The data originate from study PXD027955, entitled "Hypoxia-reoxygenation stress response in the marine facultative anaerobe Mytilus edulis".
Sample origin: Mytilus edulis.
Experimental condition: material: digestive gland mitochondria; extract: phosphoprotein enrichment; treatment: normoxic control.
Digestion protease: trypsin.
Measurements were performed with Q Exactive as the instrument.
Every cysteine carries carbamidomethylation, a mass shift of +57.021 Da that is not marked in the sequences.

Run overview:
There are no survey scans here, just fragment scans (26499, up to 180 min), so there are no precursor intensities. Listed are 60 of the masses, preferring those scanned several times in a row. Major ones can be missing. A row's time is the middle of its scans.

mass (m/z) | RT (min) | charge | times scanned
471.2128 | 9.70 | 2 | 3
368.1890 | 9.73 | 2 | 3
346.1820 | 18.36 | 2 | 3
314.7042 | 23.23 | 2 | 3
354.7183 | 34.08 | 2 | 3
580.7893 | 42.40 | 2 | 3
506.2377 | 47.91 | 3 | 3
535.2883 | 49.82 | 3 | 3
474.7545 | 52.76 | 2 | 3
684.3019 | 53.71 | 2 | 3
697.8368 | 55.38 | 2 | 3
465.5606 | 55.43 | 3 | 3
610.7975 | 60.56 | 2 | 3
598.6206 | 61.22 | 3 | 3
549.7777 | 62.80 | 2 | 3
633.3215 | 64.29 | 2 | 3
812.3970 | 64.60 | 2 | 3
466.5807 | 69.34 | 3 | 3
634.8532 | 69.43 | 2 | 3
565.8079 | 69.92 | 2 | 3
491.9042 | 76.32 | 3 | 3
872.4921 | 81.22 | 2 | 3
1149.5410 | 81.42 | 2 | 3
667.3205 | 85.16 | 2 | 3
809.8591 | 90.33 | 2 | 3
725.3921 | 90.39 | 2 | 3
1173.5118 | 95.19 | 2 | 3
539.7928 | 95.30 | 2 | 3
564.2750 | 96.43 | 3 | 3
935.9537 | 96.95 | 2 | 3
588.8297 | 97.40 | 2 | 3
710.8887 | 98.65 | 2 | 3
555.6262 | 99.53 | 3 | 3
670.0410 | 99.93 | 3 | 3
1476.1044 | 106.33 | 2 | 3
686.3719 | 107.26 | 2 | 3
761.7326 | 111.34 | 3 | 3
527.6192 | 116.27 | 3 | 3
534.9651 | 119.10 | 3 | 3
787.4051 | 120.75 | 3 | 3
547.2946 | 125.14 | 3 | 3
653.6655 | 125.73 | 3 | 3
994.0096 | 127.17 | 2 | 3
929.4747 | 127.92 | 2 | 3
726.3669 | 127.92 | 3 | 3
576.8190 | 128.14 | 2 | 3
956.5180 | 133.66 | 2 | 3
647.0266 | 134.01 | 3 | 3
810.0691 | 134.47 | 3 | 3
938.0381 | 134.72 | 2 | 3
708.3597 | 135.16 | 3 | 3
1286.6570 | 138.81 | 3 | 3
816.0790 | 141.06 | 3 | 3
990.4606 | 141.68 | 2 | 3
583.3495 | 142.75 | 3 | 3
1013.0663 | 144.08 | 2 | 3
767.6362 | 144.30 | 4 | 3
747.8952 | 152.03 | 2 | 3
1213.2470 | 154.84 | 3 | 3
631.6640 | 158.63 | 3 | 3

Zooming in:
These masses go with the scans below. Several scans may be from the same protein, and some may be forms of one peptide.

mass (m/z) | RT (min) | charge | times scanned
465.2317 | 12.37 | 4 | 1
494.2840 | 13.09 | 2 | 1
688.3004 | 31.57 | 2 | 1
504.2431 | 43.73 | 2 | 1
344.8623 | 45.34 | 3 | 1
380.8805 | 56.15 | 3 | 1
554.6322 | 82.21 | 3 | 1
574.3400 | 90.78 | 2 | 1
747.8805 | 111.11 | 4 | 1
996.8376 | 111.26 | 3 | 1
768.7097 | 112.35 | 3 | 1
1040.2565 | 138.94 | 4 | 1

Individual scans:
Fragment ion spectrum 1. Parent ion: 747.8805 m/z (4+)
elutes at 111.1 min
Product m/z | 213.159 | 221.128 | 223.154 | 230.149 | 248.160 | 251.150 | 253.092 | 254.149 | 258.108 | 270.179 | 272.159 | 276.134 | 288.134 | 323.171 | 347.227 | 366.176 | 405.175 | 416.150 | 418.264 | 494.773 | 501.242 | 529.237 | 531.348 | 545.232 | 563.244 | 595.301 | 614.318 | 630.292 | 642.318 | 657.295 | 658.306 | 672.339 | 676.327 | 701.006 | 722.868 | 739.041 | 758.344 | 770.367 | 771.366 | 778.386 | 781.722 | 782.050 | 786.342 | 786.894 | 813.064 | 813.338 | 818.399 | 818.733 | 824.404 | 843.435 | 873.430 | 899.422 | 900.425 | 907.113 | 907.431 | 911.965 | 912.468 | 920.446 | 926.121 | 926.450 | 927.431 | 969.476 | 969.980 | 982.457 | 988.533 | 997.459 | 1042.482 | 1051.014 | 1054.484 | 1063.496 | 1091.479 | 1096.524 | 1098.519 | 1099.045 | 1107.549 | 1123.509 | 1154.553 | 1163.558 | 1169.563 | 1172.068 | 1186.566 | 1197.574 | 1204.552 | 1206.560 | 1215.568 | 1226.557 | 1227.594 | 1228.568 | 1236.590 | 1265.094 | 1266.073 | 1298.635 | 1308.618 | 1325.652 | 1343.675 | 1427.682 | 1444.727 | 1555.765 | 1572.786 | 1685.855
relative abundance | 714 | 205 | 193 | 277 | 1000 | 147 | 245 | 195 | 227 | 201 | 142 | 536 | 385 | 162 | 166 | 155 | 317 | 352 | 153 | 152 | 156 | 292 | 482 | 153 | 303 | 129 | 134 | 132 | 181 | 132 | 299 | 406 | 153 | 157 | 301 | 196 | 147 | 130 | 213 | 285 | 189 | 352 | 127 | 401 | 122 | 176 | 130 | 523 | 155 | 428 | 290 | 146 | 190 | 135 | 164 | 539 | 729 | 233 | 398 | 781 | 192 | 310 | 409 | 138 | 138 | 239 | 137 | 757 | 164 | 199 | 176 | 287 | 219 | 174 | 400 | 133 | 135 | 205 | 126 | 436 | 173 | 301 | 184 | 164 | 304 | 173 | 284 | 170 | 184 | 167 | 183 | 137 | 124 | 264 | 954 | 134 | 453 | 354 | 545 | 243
Leading candidate: VLGTFQEIYDHIQTPEEERGDLAVTK
Assignment confidence: firm, 99%
Marked peaks: b2+ 213.159 | internal-HI-CO 223.154 | y2-H2O+ 230.149 | y2+ 248.160 | internal-HI 251.150 | internal-DH 253.092 | internal-LGT-H2O 254.149 | internal-QE 258.108 | b3+ 270.179 | internal-LGT 272.159 | internal-FQ 276.134 | y3+ 347.227 | internal-DHI 366.176 | internal-FQE 405.175 | y4+ 418.264 | y9++ 494.773 | internal-IYDH 529.237 | y5+ 531.348 | y12++ 672.339 | y18+++ 701.006 | y13++ 722.868 | y14-NH3++ 778.386 | b20+++ 781.722 | b20+++ isotope 782.050 | y14++ 786.894 | y21+++ 824.404 | y15++ 843.435 | y22+++ 873.430 | y23+++ 907.113 | y16++ 911.965 | y16++ isotope 912.468 | y24+++ 926.121 | y24+++ isotope 926.450 | y17++ 969.476 | y17++ isotope 969.980 | y9+ 988.533 | y18-NH3++ 1042.482 | y18++ 1051.014 | y19-NH3++ 1099.045 | y19++ 1107.549 | b20-NH3++ 1163.558 | b20++ 1172.068 | y21-NH3++ 1227.594 | y12-H2O+ 1325.652 | y12+ 1343.675 | y13-NH3+ 1427.682 | y13+ 1444.727 | y14-NH3+ 1555.765 | y14+ 1572.786 | y15+ 1685.855

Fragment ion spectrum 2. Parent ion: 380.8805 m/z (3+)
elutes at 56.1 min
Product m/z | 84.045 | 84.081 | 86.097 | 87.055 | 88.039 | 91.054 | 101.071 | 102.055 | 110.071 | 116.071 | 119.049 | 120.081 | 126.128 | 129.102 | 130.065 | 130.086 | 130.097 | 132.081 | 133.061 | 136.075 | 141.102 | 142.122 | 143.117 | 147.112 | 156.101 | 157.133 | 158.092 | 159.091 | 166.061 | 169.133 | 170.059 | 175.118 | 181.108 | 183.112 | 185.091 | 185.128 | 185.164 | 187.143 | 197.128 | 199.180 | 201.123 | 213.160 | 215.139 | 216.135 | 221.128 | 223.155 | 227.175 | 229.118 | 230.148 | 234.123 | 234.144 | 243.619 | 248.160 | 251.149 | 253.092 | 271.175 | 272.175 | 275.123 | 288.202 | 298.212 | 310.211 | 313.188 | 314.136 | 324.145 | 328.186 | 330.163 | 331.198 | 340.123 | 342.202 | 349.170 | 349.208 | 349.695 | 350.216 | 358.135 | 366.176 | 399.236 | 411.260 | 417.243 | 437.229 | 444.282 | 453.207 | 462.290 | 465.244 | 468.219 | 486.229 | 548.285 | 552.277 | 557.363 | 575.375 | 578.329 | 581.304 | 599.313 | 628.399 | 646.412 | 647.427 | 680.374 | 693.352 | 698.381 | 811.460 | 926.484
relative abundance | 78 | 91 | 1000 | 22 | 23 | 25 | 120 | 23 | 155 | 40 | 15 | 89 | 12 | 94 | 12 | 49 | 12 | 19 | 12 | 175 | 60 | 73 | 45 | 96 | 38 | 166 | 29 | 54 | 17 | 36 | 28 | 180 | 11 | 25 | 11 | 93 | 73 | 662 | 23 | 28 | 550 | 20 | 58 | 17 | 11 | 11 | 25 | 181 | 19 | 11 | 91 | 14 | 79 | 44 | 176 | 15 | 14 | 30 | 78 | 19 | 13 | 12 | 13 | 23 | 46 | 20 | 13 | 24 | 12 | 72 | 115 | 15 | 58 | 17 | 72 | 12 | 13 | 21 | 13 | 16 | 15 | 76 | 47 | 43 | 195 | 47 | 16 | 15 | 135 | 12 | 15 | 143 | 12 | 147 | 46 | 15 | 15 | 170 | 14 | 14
Leading candidate: TIDIVIHDSK
Assignment confidence: firm, 99%
Marked peaks: immonium K-NH3 84.081 | immonium L/I 86.097 | immonium D 88.039 | immonium H 110.071 | y1-H2O+ 129.102 | y1-NH3+ 130.086 | y1+ 147.112 | internal-IV-CO 185.164 | a2+ 187.143 | b2-H2O+ 197.128 | internal-ID-CO 201.123 | internal-IV 213.160 | b2+ 215.139 | y2-H2O+ 216.135 | internal-IH-CO 223.155 | internal-ID 229.118 | y2+ 234.144 | y4++ 243.619 | internal-IH 251.149 | internal-HD 253.092 | internal-DIV 328.186 | b3+ 330.163 | internal-HDS 340.123 | internal-IDI 342.202 | y3+ 349.170 | y6++ 349.695 | internal-VIH 350.216 | internal-IHD 366.176 | internal-IHDS 453.207 | internal-VIHD 465.244 | y4-H2O+ 468.219 | y4+ 486.229 | y5-H2O+ 581.304 | y5+ 599.313 | y6-H2O+ 680.374 | y6+ 698.381 | y7+ 811.460 | y8+ 926.484

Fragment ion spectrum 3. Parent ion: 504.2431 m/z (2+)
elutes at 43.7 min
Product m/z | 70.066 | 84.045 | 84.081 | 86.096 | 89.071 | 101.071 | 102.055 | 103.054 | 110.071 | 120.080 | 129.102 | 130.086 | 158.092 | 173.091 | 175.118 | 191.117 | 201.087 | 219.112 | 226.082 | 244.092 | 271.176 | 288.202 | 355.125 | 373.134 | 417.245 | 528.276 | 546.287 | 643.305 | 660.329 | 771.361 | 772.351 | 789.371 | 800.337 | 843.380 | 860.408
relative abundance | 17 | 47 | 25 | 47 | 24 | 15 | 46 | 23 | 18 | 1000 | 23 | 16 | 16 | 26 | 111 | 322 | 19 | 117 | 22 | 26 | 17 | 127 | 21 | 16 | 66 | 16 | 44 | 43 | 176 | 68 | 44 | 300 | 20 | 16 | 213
Leading candidate: FAENEELR
Assignment confidence: firm, 99%
Marked peaks: immonium E-H2O 84.045 | immonium L/I 86.096 | immonium E 102.055 | immonium F 120.080 | y1-NH3+ 158.092 | internal-AE-CO 173.091 | y1+ 175.118 | a2+ 191.117 | internal-AE 201.087 | b2+ 219.112 | internal-EN-H2O 226.082 | internal-EN 244.092 | y2-NH3+ 271.176 | y2+ 288.202 | internal-ENE-H2O 355.125 | internal-ENE 373.134 | y3+ 417.245 | y4-H2O+ 528.276 | y4+ 546.287 | y5-NH3+ 643.305 | y5+ 660.329 | y6-H2O+ 771.361 | y6-NH3+ 772.351 | y6+ 789.371 | y7-NH3+ 843.380 | y7+ 860.408

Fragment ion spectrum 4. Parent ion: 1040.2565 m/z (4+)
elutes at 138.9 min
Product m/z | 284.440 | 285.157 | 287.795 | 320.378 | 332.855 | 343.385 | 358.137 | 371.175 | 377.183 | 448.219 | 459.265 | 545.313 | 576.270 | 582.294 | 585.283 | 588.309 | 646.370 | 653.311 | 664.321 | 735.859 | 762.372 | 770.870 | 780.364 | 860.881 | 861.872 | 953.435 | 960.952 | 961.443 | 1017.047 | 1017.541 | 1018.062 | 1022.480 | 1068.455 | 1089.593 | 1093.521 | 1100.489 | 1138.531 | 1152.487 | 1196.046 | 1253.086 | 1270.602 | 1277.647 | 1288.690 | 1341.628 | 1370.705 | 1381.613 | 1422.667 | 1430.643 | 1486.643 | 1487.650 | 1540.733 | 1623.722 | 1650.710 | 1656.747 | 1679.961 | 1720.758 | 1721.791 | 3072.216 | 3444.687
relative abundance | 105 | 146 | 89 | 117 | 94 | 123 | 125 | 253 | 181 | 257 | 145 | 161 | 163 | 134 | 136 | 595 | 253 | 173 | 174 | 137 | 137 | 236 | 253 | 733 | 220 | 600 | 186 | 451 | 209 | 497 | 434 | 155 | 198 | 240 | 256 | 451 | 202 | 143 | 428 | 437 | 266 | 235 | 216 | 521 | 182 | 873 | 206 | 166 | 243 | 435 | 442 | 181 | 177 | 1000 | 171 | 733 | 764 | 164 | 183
Leading candidate: AAAYALETGDHGLAQAIIDGANISLPHGTLM(ox)DSYDELGNR via the M+1 peak
Assignment confidence: good, 90%
Marked peaks: internal-LGN 285.157 | internal-DGAN 358.137 | b4+ 377.183 | b5+ 448.219 | y4+ 459.265 | y5+ 588.309 | b16++ 770.870 | y15++ 860.881 | y8+ 953.435 | y9+ 1068.455 | b11+ 1100.489 | y21++ 1138.531 | y22++ 1196.046 | b13+ 1270.602 | b14+ 1341.628 | y13+ 1486.643 | y13+ isotope 1487.650 | b16+ 1540.733 | y15-CH4SO+ 1656.747 | y15+ 1720.758

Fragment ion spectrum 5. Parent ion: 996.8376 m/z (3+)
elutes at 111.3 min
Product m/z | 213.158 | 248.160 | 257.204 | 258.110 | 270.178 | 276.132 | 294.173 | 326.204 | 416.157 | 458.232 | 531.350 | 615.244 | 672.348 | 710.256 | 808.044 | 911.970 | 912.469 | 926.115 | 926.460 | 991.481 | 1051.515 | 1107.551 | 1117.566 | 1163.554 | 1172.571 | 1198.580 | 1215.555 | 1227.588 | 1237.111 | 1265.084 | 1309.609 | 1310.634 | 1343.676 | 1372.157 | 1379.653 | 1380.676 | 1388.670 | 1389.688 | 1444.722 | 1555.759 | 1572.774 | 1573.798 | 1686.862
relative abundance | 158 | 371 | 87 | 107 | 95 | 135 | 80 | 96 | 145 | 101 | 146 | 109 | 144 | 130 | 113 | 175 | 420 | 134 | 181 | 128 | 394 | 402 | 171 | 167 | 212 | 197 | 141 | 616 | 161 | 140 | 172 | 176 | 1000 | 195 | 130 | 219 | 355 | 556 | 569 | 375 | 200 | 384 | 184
The same neutral mass as scan 1, at another charge and at about the same time. Shared peaks include scan 1's y5+, y12+, y12++, y13+, y14+, y16++, y19++ and y24+++.
Leading candidate: VLGTFQEIYDHIQTPEEERGDLAVTK
Assignment confidence: good, 90%
Marked peaks: b2+ 213.158 | y2+ 248.160 | internal-QE 258.110 | b3+ 270.178 | internal-FQ 276.132 | internal-YDH 416.157 | y5+ 531.350 | y12++ 672.348 | y16++ 911.970 | y24+++ 926.115 | y19++ 1107.551 | y10+ 1117.566 | b20-NH3++ 1163.554 | y21-NH3++ 1227.588 | y12+ 1343.676 | y24-H2O++ 1379.653 | y24++ 1388.670 | y13+ 1444.722 | y14-NH3+ 1555.759 | y14+ 1572.774

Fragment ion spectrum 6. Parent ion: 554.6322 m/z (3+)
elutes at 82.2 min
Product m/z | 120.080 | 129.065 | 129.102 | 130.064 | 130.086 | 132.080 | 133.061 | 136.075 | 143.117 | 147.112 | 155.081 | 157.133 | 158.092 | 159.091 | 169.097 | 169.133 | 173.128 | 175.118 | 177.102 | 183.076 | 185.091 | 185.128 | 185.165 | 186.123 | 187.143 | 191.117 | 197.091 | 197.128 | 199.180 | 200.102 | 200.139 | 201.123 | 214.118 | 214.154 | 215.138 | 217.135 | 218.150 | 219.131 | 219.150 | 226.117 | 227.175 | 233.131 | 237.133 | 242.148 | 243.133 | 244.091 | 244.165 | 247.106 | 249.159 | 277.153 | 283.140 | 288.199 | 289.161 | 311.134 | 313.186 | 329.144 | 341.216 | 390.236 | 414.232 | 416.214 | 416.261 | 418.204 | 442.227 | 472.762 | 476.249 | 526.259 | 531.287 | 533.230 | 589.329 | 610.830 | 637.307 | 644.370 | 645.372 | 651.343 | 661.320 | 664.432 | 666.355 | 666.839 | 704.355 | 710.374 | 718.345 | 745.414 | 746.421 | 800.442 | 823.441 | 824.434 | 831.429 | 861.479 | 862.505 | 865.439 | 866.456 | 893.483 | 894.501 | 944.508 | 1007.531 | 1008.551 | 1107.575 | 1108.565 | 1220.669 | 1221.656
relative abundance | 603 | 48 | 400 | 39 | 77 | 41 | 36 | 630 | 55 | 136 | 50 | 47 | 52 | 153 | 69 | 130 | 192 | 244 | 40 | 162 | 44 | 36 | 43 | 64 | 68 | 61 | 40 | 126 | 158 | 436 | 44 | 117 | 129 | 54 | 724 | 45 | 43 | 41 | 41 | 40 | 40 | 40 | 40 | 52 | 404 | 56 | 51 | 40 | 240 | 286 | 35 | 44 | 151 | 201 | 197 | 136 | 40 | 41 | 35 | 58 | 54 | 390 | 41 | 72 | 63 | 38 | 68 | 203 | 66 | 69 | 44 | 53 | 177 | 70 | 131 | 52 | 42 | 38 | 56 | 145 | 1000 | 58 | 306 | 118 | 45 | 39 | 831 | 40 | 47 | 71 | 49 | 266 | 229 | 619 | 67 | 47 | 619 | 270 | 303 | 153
Leading candidate: IEAQIYLLGKDEGGR
Assignment confidence: firm, 99%
Marked peaks: immonium Y 136.075 | y1-NH3+ 158.092 | y1+ 175.118 | internal-GK 186.123 | internal-LL-CO 199.180 | internal-AQ 200.102 | internal-QI-CO 214.154 | a2+ 215.138 | internal-LL 227.175 | internal-QI 242.148 | b2+ 243.133 | internal-EGG 244.091 | internal-IY-CO 249.159 | internal-IY 277.153 | y3+ 289.161 | internal-EAQ-H2O 311.134 | internal-AQI 313.186 | internal-EAQ 329.144 | internal-IYL 390.236 | a4+ 414.232 | y8++ 416.214 | y4+ 418.204 | b4+ 442.227 | y9++ 472.762 | internal-AQIY 476.249 | y5+ 533.230 | y11++ 610.830 | y6+ 661.320 | y12-NH3++ 666.355 | y13++ 710.374 | y7+ 718.345 | y8+ 831.429 | y9+ 944.508 | y10+ 1107.575 | y11+ 1220.669

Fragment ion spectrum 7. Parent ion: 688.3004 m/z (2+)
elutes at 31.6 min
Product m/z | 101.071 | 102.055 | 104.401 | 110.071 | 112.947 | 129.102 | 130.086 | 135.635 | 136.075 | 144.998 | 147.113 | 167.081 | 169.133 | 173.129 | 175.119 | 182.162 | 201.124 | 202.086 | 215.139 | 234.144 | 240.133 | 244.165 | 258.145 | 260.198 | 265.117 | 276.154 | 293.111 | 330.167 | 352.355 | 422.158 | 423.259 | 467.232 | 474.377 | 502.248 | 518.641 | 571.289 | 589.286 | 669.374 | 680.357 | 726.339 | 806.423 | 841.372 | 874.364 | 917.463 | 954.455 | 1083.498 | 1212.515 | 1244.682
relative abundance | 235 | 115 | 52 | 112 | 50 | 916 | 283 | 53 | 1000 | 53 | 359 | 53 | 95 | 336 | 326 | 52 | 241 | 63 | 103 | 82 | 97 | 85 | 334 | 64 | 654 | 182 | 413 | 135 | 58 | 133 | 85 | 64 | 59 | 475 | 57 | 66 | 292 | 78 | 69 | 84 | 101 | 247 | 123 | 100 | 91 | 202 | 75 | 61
Leading candidate: YEEIDHSPEEK
Assignment confidence: firm, 99%
Marked peaks: immonium E 102.055 | immonium H 110.071 | y1-H2O+ 129.102 | y1-NH3+ 130.086 | immonium Y 136.075 | y1+ 147.113 | y2-H2O+ 258.145 | a2+ 265.117 | y2+ 276.154 | b2+ 293.111 | b3+ 422.158 | y4+ 502.248 | y5+ 589.286 | y6+ 726.339 | y7+ 841.372 | b7+ 874.364 | y8+ 954.455 | y9+ 1083.498 | y10+ 1212.515

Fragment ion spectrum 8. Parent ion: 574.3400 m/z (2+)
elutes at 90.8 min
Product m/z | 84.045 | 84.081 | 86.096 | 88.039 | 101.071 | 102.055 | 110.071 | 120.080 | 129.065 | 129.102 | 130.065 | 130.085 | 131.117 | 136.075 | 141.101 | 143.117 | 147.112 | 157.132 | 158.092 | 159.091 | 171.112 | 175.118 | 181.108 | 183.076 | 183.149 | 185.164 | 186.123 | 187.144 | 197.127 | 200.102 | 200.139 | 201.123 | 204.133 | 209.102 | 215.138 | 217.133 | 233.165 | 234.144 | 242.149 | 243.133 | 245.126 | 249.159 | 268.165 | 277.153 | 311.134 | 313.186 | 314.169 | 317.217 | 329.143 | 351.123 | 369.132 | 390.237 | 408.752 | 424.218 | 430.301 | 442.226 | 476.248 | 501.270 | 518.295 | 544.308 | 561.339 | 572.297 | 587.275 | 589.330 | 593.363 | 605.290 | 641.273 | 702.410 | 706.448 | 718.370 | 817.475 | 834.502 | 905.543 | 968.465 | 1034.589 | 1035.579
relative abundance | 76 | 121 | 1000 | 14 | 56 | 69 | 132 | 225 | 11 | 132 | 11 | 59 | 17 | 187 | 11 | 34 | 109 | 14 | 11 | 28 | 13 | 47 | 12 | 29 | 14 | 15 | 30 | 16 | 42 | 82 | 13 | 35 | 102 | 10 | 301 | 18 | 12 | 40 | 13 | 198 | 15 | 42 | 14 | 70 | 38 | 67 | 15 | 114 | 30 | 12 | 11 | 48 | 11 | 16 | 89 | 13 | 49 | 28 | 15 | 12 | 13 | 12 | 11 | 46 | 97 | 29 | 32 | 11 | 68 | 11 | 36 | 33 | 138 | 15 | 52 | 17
Against scan 6, the neutral mass is about 514.21 Da lighter. The peaks in common include that scan's b2+ and b4+. Moved by the same mass: scan 6's y6+ to 147.112 (y1+ here), y7+ to 204.133 (y2+ here), y8+ to 317.217 (y3+ here), y9+ to 430.301 (y4+ here), y10+ to 593.363 (y5+ here).
Leading candidate: IEAQIYLLGK
Assignment confidence: firm, 99%
Marked peaks: immonium E-H2O 84.045 | immonium K-NH3 84.081 | immonium L/I 86.096 | immonium Q 101.071 | immonium E 102.055 | y1-H2O+ 129.102 | y1-NH3+ 130.085 | immonium Y 136.075 | internal-LG-CO 143.117 | y1+ 147.112 | internal-LG 171.112 | y2-H2O+ 186.123 | internal-AQ 200.102 | y2+ 204.133 | a2+ 215.138 | internal-QI 242.149 | b2+ 243.133 | internal-IY-CO 249.159 | internal-IY 277.153 | internal-EAQ-H2O 311.134 | internal-AQI 313.186 | b3+ 314.169 | y3+ 317.217 | internal-EAQ 329.143 | internal-IYL 390.237 | b4-H2O+ 424.218 | y4+ 430.301 | b4+ 442.226 | internal-AQIY 476.248 | internal-QIYL 518.295 | y5+ 593.363 | y6+ 706.448 | b6+ 718.370 | y7-NH3+ 817.475 | y7+ 834.502 | y8+ 905.543 | y9+ 1034.589

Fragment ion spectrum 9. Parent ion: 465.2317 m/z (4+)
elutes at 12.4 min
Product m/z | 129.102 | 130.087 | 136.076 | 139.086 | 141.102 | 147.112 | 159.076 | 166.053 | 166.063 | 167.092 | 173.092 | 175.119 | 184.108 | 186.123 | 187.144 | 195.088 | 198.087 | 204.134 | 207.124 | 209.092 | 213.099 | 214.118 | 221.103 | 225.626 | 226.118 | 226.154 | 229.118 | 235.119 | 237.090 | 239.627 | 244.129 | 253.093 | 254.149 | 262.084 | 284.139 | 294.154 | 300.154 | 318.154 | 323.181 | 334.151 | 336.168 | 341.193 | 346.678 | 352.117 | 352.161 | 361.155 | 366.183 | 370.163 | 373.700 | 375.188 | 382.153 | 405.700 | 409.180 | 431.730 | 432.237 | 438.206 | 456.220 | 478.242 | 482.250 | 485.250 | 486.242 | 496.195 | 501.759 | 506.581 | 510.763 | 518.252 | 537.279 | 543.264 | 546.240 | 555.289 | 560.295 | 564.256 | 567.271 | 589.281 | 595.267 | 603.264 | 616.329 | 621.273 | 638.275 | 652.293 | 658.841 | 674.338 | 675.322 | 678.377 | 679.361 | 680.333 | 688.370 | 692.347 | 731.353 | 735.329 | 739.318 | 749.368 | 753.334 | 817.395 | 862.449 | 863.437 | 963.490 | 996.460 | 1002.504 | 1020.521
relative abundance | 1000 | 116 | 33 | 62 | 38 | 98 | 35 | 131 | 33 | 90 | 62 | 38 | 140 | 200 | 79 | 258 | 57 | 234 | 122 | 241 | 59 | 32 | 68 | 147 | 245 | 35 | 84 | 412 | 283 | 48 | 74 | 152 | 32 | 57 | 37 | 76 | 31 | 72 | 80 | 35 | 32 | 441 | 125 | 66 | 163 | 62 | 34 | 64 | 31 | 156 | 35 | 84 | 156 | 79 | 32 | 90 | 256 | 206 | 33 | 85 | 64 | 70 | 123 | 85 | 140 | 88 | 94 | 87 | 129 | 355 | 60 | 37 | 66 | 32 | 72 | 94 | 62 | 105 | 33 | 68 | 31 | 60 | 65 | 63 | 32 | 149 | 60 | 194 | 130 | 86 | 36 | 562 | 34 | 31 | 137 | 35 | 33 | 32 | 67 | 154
Leading candidate: DKPHM(ox)NVGTIGHVDHGK
Assignment confidence: firm, 99%
Marked peaks: y1-H2O+ 129.102 | y1-NH3+ 130.087 | y1+ 147.112 | internal-GT 159.076 | internal-GH-CO 167.092 | y2-H2O+ 186.123 | internal-GH 195.088 | y2+ 204.134 | internal-PH-CO 207.124 | internal-NV 214.118 | b2-H2O+ 226.118 | internal-KP 226.154 | internal-PH 235.119 | b4++ 239.627 | b2+ 244.129 | internal-DH 253.093 | internal-M(ox)N 262.084 | internal-GHV 294.154 | y3-H2O+ 323.181 | y3+ 341.193 | y6++ 346.678 | internal-HVD 352.161 | b6-H2O++ 361.155 | y7-H2O++ 366.183 | b6++ 370.163 | y7++ 375.188 | internal-PHM(ox) 382.153 | internal-GHVD 409.180 | y8++ 431.730 | y4-H2O+ 438.206 | y4+ 456.220 | b4+ 478.242 | y9++ 482.250 | internal-PHM(ox)N 496.195 | y10-H2O++ 501.759 | b14+++ 506.581 | y10++ 510.763 | y5-H2O+ 537.279 | y5+ 555.289 | y11++ 560.295 | internal-PHM(ox)NV 595.267 | y6-H2O+ 674.338 | y6-NH3+ 675.322 | y6+ 692.347 | y7-H2O+ 731.353 | b6+ 739.318 | y7+ 749.368 | y8+ 862.449 | b9+ 996.460 | y10-H2O+ 1002.504 | y10+ 1020.521

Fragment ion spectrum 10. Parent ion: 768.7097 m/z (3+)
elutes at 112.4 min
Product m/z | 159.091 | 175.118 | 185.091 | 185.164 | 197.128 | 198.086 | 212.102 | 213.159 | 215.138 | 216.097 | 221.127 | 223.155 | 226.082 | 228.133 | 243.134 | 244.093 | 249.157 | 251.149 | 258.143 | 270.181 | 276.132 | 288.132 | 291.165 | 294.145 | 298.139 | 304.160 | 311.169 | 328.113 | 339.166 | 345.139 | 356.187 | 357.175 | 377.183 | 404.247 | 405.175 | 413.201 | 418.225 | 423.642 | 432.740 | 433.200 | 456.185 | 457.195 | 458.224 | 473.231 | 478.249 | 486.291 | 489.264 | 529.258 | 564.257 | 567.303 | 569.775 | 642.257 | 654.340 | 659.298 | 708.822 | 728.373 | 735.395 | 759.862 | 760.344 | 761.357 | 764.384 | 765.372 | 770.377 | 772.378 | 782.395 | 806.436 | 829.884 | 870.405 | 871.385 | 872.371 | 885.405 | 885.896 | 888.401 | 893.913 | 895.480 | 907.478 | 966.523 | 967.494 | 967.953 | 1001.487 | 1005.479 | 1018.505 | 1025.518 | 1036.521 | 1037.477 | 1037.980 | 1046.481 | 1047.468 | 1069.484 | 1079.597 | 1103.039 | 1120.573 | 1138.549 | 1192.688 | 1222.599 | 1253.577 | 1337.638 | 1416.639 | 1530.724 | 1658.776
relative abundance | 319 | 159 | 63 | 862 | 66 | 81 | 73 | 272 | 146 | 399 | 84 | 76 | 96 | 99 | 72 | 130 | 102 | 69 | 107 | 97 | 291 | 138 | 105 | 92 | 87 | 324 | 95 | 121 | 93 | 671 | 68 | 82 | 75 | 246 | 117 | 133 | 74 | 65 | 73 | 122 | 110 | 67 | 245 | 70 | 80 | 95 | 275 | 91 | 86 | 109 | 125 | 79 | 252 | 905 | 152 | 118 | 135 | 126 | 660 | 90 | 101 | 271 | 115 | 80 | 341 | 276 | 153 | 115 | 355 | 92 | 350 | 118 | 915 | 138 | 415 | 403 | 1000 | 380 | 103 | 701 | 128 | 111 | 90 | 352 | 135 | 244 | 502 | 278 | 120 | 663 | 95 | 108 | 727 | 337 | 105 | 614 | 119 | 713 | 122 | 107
Relative to scan 5, the neutral mass is about 684.38 Da lighter. Recurring here: scan 5's b2+ and b3+. Moved by the same mass, divided by the ion's charge: that scan's y12+ to 659.298 (y5+ here), y13+ to 760.344 (y6+ here), y14+ to 888.401 (y7+ here), y16++ to 569.775 (y9++ here), y19++ to 765.372 (y12++ here).
Leading candidate: VLGTFQEIYDHIQTPEEER
Assignment confidence: firm, 99%
Marked peaks: y1+ 175.118 | a2+ 185.164 | b2+ 213.159 | internal-EI-CO 215.138 | internal-HI-CO 223.155 | internal-EI 243.134 | internal-HI 251.149 | b3+ 270.181 | internal-FQ 276.132 | y2+ 304.160 | internal-TFQ 377.183 | internal-FQE 405.175 | y3+ 433.200 | y9++ 569.775 | y5+ 659.298 | y11++ 708.822 | y6+ 760.344 | b13-NH3++ 764.384 | y12++ 765.372 | y13++ 829.884 | y7-NH3+ 871.385 | y14-NH3++ 885.405 | y7+ 888.401 | y14++ 893.913 | y8+ 1001.487 | y17-H2O++ 1037.477 | y17-NH3++ 1037.980 | y17++ 1046.481 | y9+ 1138.549 | y10+ 1253.577 | y11+ 1416.639 | y13+ 1658.776

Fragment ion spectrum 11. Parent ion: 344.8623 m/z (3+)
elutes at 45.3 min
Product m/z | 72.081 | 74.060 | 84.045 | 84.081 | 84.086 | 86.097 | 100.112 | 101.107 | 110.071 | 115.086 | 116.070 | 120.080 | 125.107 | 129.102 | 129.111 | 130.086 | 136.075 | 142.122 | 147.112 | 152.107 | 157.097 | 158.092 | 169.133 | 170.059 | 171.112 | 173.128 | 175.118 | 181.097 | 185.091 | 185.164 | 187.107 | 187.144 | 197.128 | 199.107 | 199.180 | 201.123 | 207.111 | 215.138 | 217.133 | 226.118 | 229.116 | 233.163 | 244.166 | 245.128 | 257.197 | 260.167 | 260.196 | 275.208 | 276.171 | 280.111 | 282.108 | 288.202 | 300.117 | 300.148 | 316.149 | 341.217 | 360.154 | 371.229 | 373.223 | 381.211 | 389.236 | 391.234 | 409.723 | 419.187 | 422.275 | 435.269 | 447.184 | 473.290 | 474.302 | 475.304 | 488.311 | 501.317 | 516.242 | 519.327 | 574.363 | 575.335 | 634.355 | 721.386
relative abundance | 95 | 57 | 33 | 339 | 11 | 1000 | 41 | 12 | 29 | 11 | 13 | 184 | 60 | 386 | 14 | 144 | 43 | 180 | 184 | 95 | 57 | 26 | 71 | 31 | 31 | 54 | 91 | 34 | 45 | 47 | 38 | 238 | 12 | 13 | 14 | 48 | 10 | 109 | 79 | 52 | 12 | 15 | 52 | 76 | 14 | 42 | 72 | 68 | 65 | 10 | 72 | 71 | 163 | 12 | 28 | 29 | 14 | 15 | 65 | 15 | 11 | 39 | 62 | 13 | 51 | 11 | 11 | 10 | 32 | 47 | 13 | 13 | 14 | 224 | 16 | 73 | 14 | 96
Leading candidate: LTPSDPFKK
Assignment confidence: firm, 99%
Marked peaks: y1++ 74.060 | immonium K-NH3 84.081 | immonium L/I 86.097 | immonium K 101.107 | immonium F 120.080 | y1-H2O+ 129.102 | y1-NH3+ 130.086 | y1+ 147.112 | internal-PS-CO 157.097 | internal-TP-CO 171.112 | internal-TP-H2O 181.097 | internal-PS 185.091 | a2+ 187.144 | b2-H2O+ 197.128 | internal-TP 199.107 | b2+ 215.138 | internal-PF-CO 217.133 | internal-PF 245.128 | y2-H2O+ 257.197 | y4++ 260.167 | y2+ 275.208 | internal-FK 276.171 | internal-PSD-H2O 282.108 | internal-PSD 300.117 | internal-DPF 360.154 | internal-PFK 373.223 | b4-H2O+ 381.211 | y7++ 409.723 | y3+ 422.275 | internal-SDPF 447.184 | y4-H2O+ 501.317 | y4+ 519.327 | y5+ 634.355 | y6+ 721.386

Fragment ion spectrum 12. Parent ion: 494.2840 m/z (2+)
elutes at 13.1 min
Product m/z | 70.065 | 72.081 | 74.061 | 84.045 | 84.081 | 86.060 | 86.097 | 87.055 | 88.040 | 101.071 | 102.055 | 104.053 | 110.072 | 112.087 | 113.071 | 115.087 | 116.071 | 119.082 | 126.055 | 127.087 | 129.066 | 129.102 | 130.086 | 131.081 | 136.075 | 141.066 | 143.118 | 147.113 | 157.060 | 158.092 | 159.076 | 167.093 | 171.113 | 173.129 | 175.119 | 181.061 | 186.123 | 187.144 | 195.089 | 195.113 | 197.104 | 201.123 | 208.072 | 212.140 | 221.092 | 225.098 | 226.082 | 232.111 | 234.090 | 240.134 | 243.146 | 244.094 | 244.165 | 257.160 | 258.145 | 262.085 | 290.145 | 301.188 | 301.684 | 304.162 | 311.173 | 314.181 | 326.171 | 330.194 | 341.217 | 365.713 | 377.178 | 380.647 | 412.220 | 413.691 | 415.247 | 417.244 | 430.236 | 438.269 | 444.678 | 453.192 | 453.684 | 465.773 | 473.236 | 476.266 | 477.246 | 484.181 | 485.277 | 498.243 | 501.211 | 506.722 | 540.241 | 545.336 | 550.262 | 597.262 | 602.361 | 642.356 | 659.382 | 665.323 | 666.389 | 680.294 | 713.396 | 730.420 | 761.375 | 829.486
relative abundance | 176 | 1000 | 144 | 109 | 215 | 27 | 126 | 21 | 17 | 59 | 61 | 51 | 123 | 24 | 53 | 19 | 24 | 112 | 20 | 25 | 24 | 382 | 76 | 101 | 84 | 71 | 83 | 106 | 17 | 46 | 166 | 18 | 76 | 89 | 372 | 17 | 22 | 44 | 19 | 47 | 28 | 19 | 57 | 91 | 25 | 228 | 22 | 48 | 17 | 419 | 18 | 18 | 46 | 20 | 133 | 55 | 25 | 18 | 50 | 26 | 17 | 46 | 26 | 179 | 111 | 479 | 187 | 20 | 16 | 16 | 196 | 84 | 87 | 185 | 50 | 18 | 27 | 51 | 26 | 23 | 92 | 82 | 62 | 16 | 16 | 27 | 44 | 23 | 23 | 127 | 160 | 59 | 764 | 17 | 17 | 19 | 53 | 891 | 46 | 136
Leading candidate: GTVAGGKLER
Assignment confidence: firm, 99%
Marked peaks: immonium V 72.081 | immonium T 74.061 | immonium E-H2O 84.045 | immonium K-NH3 84.081 | immonium L/I 86.097 | internal-AG-CO 101.071 | immonium E 102.055 | immonium R-NH3 112.087 | internal-AG 129.066 | a2+ 131.081 | b2-H2O+ 141.066 | internal-VA-CO 143.118 | y1-NH3+ 158.092 | b2+ 159.076 | internal-VA 171.113 | internal-TV-CO 173.129 | y1+ 175.119 | internal-GK 186.123 | internal-TV 201.123 | b3-H2O+ 240.134 | internal-GGK 243.146 | b3+ 258.145 | y5++ 301.684 | y2+ 304.162 | b4-H2O+ 311.173 | internal-AGGK 314.181 | y6++ 330.194 | y7++ 365.713 | y8++ 415.247 | y3+ 417.244 | y9++ 465.773 | parent-H2O++ 485.277 | y4+ 545.336 | y5+ 602.361 | y6-NH3+ 642.356 | y6+ 659.382 | b8-H2O+ 666.389 | y7-NH3+ 713.396 | y7+ 730.420 | y8+ 829.486

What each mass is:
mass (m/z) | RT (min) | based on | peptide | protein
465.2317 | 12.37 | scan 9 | DKPHM(ox)NVGTIGHVDHGK | Elongation factor Tu, mitochondrial (A0A8S3QDV1)
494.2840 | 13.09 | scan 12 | GTVAGGKLER | Elongation factor Tu, mitochondrial (A0A8S3QDV1)
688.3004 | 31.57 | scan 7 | YEEIDHSPEEK | Elongation factor Tu, mitochondrial (A0A8S3QDV1)
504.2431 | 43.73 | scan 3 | FAENEELR | SLC8A (A0A8S3U1S0)
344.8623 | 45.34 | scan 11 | LTPSDPFKK | Glutathione S-transferase omega (A0A8S3TAG4)
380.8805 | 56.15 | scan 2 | TIDIVIHDSK | SLC8A (A0A8S3U1S0)
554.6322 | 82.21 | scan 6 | IEAQIYLLGKDEGGR | Elongation factor Tu, mitochondrial (A0A8S3QDV1)
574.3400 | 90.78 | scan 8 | IEAQIYLLGK | Elongation factor Tu, mitochondrial (A0A8S3QDV1)
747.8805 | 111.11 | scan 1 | VLGTFQEIYDHIQTPEEERGDLAVTK | SLC8A (A0A8S3U1S0)
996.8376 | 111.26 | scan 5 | VLGTFQEIYDHIQTPEEERGDLAVTK | SLC8A (A0A8S3U1S0)
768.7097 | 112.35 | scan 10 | VLGTFQEIYDHIQTPEEER | SLC8A (A0A8S3U1S0)
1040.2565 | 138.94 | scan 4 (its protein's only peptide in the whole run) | AAAYALETGDHGLAQAIIDGANISLPHGTLM(ox)DSYDELGNR via the M+1 peak | Ubiquitin domain-containing protein 1,Ubiquitin domain-containing protein 2 (A0A8S3V4E0) (rests on one peptide)

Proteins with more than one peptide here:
- Scans 1, 2, 3, 5 and 10: 4 peptides of SLC8A (MEDL_51639, A0A8S3U1S0). These scans cover residues 275-300, 369-376 and 496-505 of its 762 residues.
- Scans 6, 7, 8, 9 and 12: 5 peptides of Elongation factor Tu, mitochondrial (MEDL_8704, A0A8S3QDV1). These scans cover residues 69-85, 107-117, 286-295 and 366-380 of its 481 residues.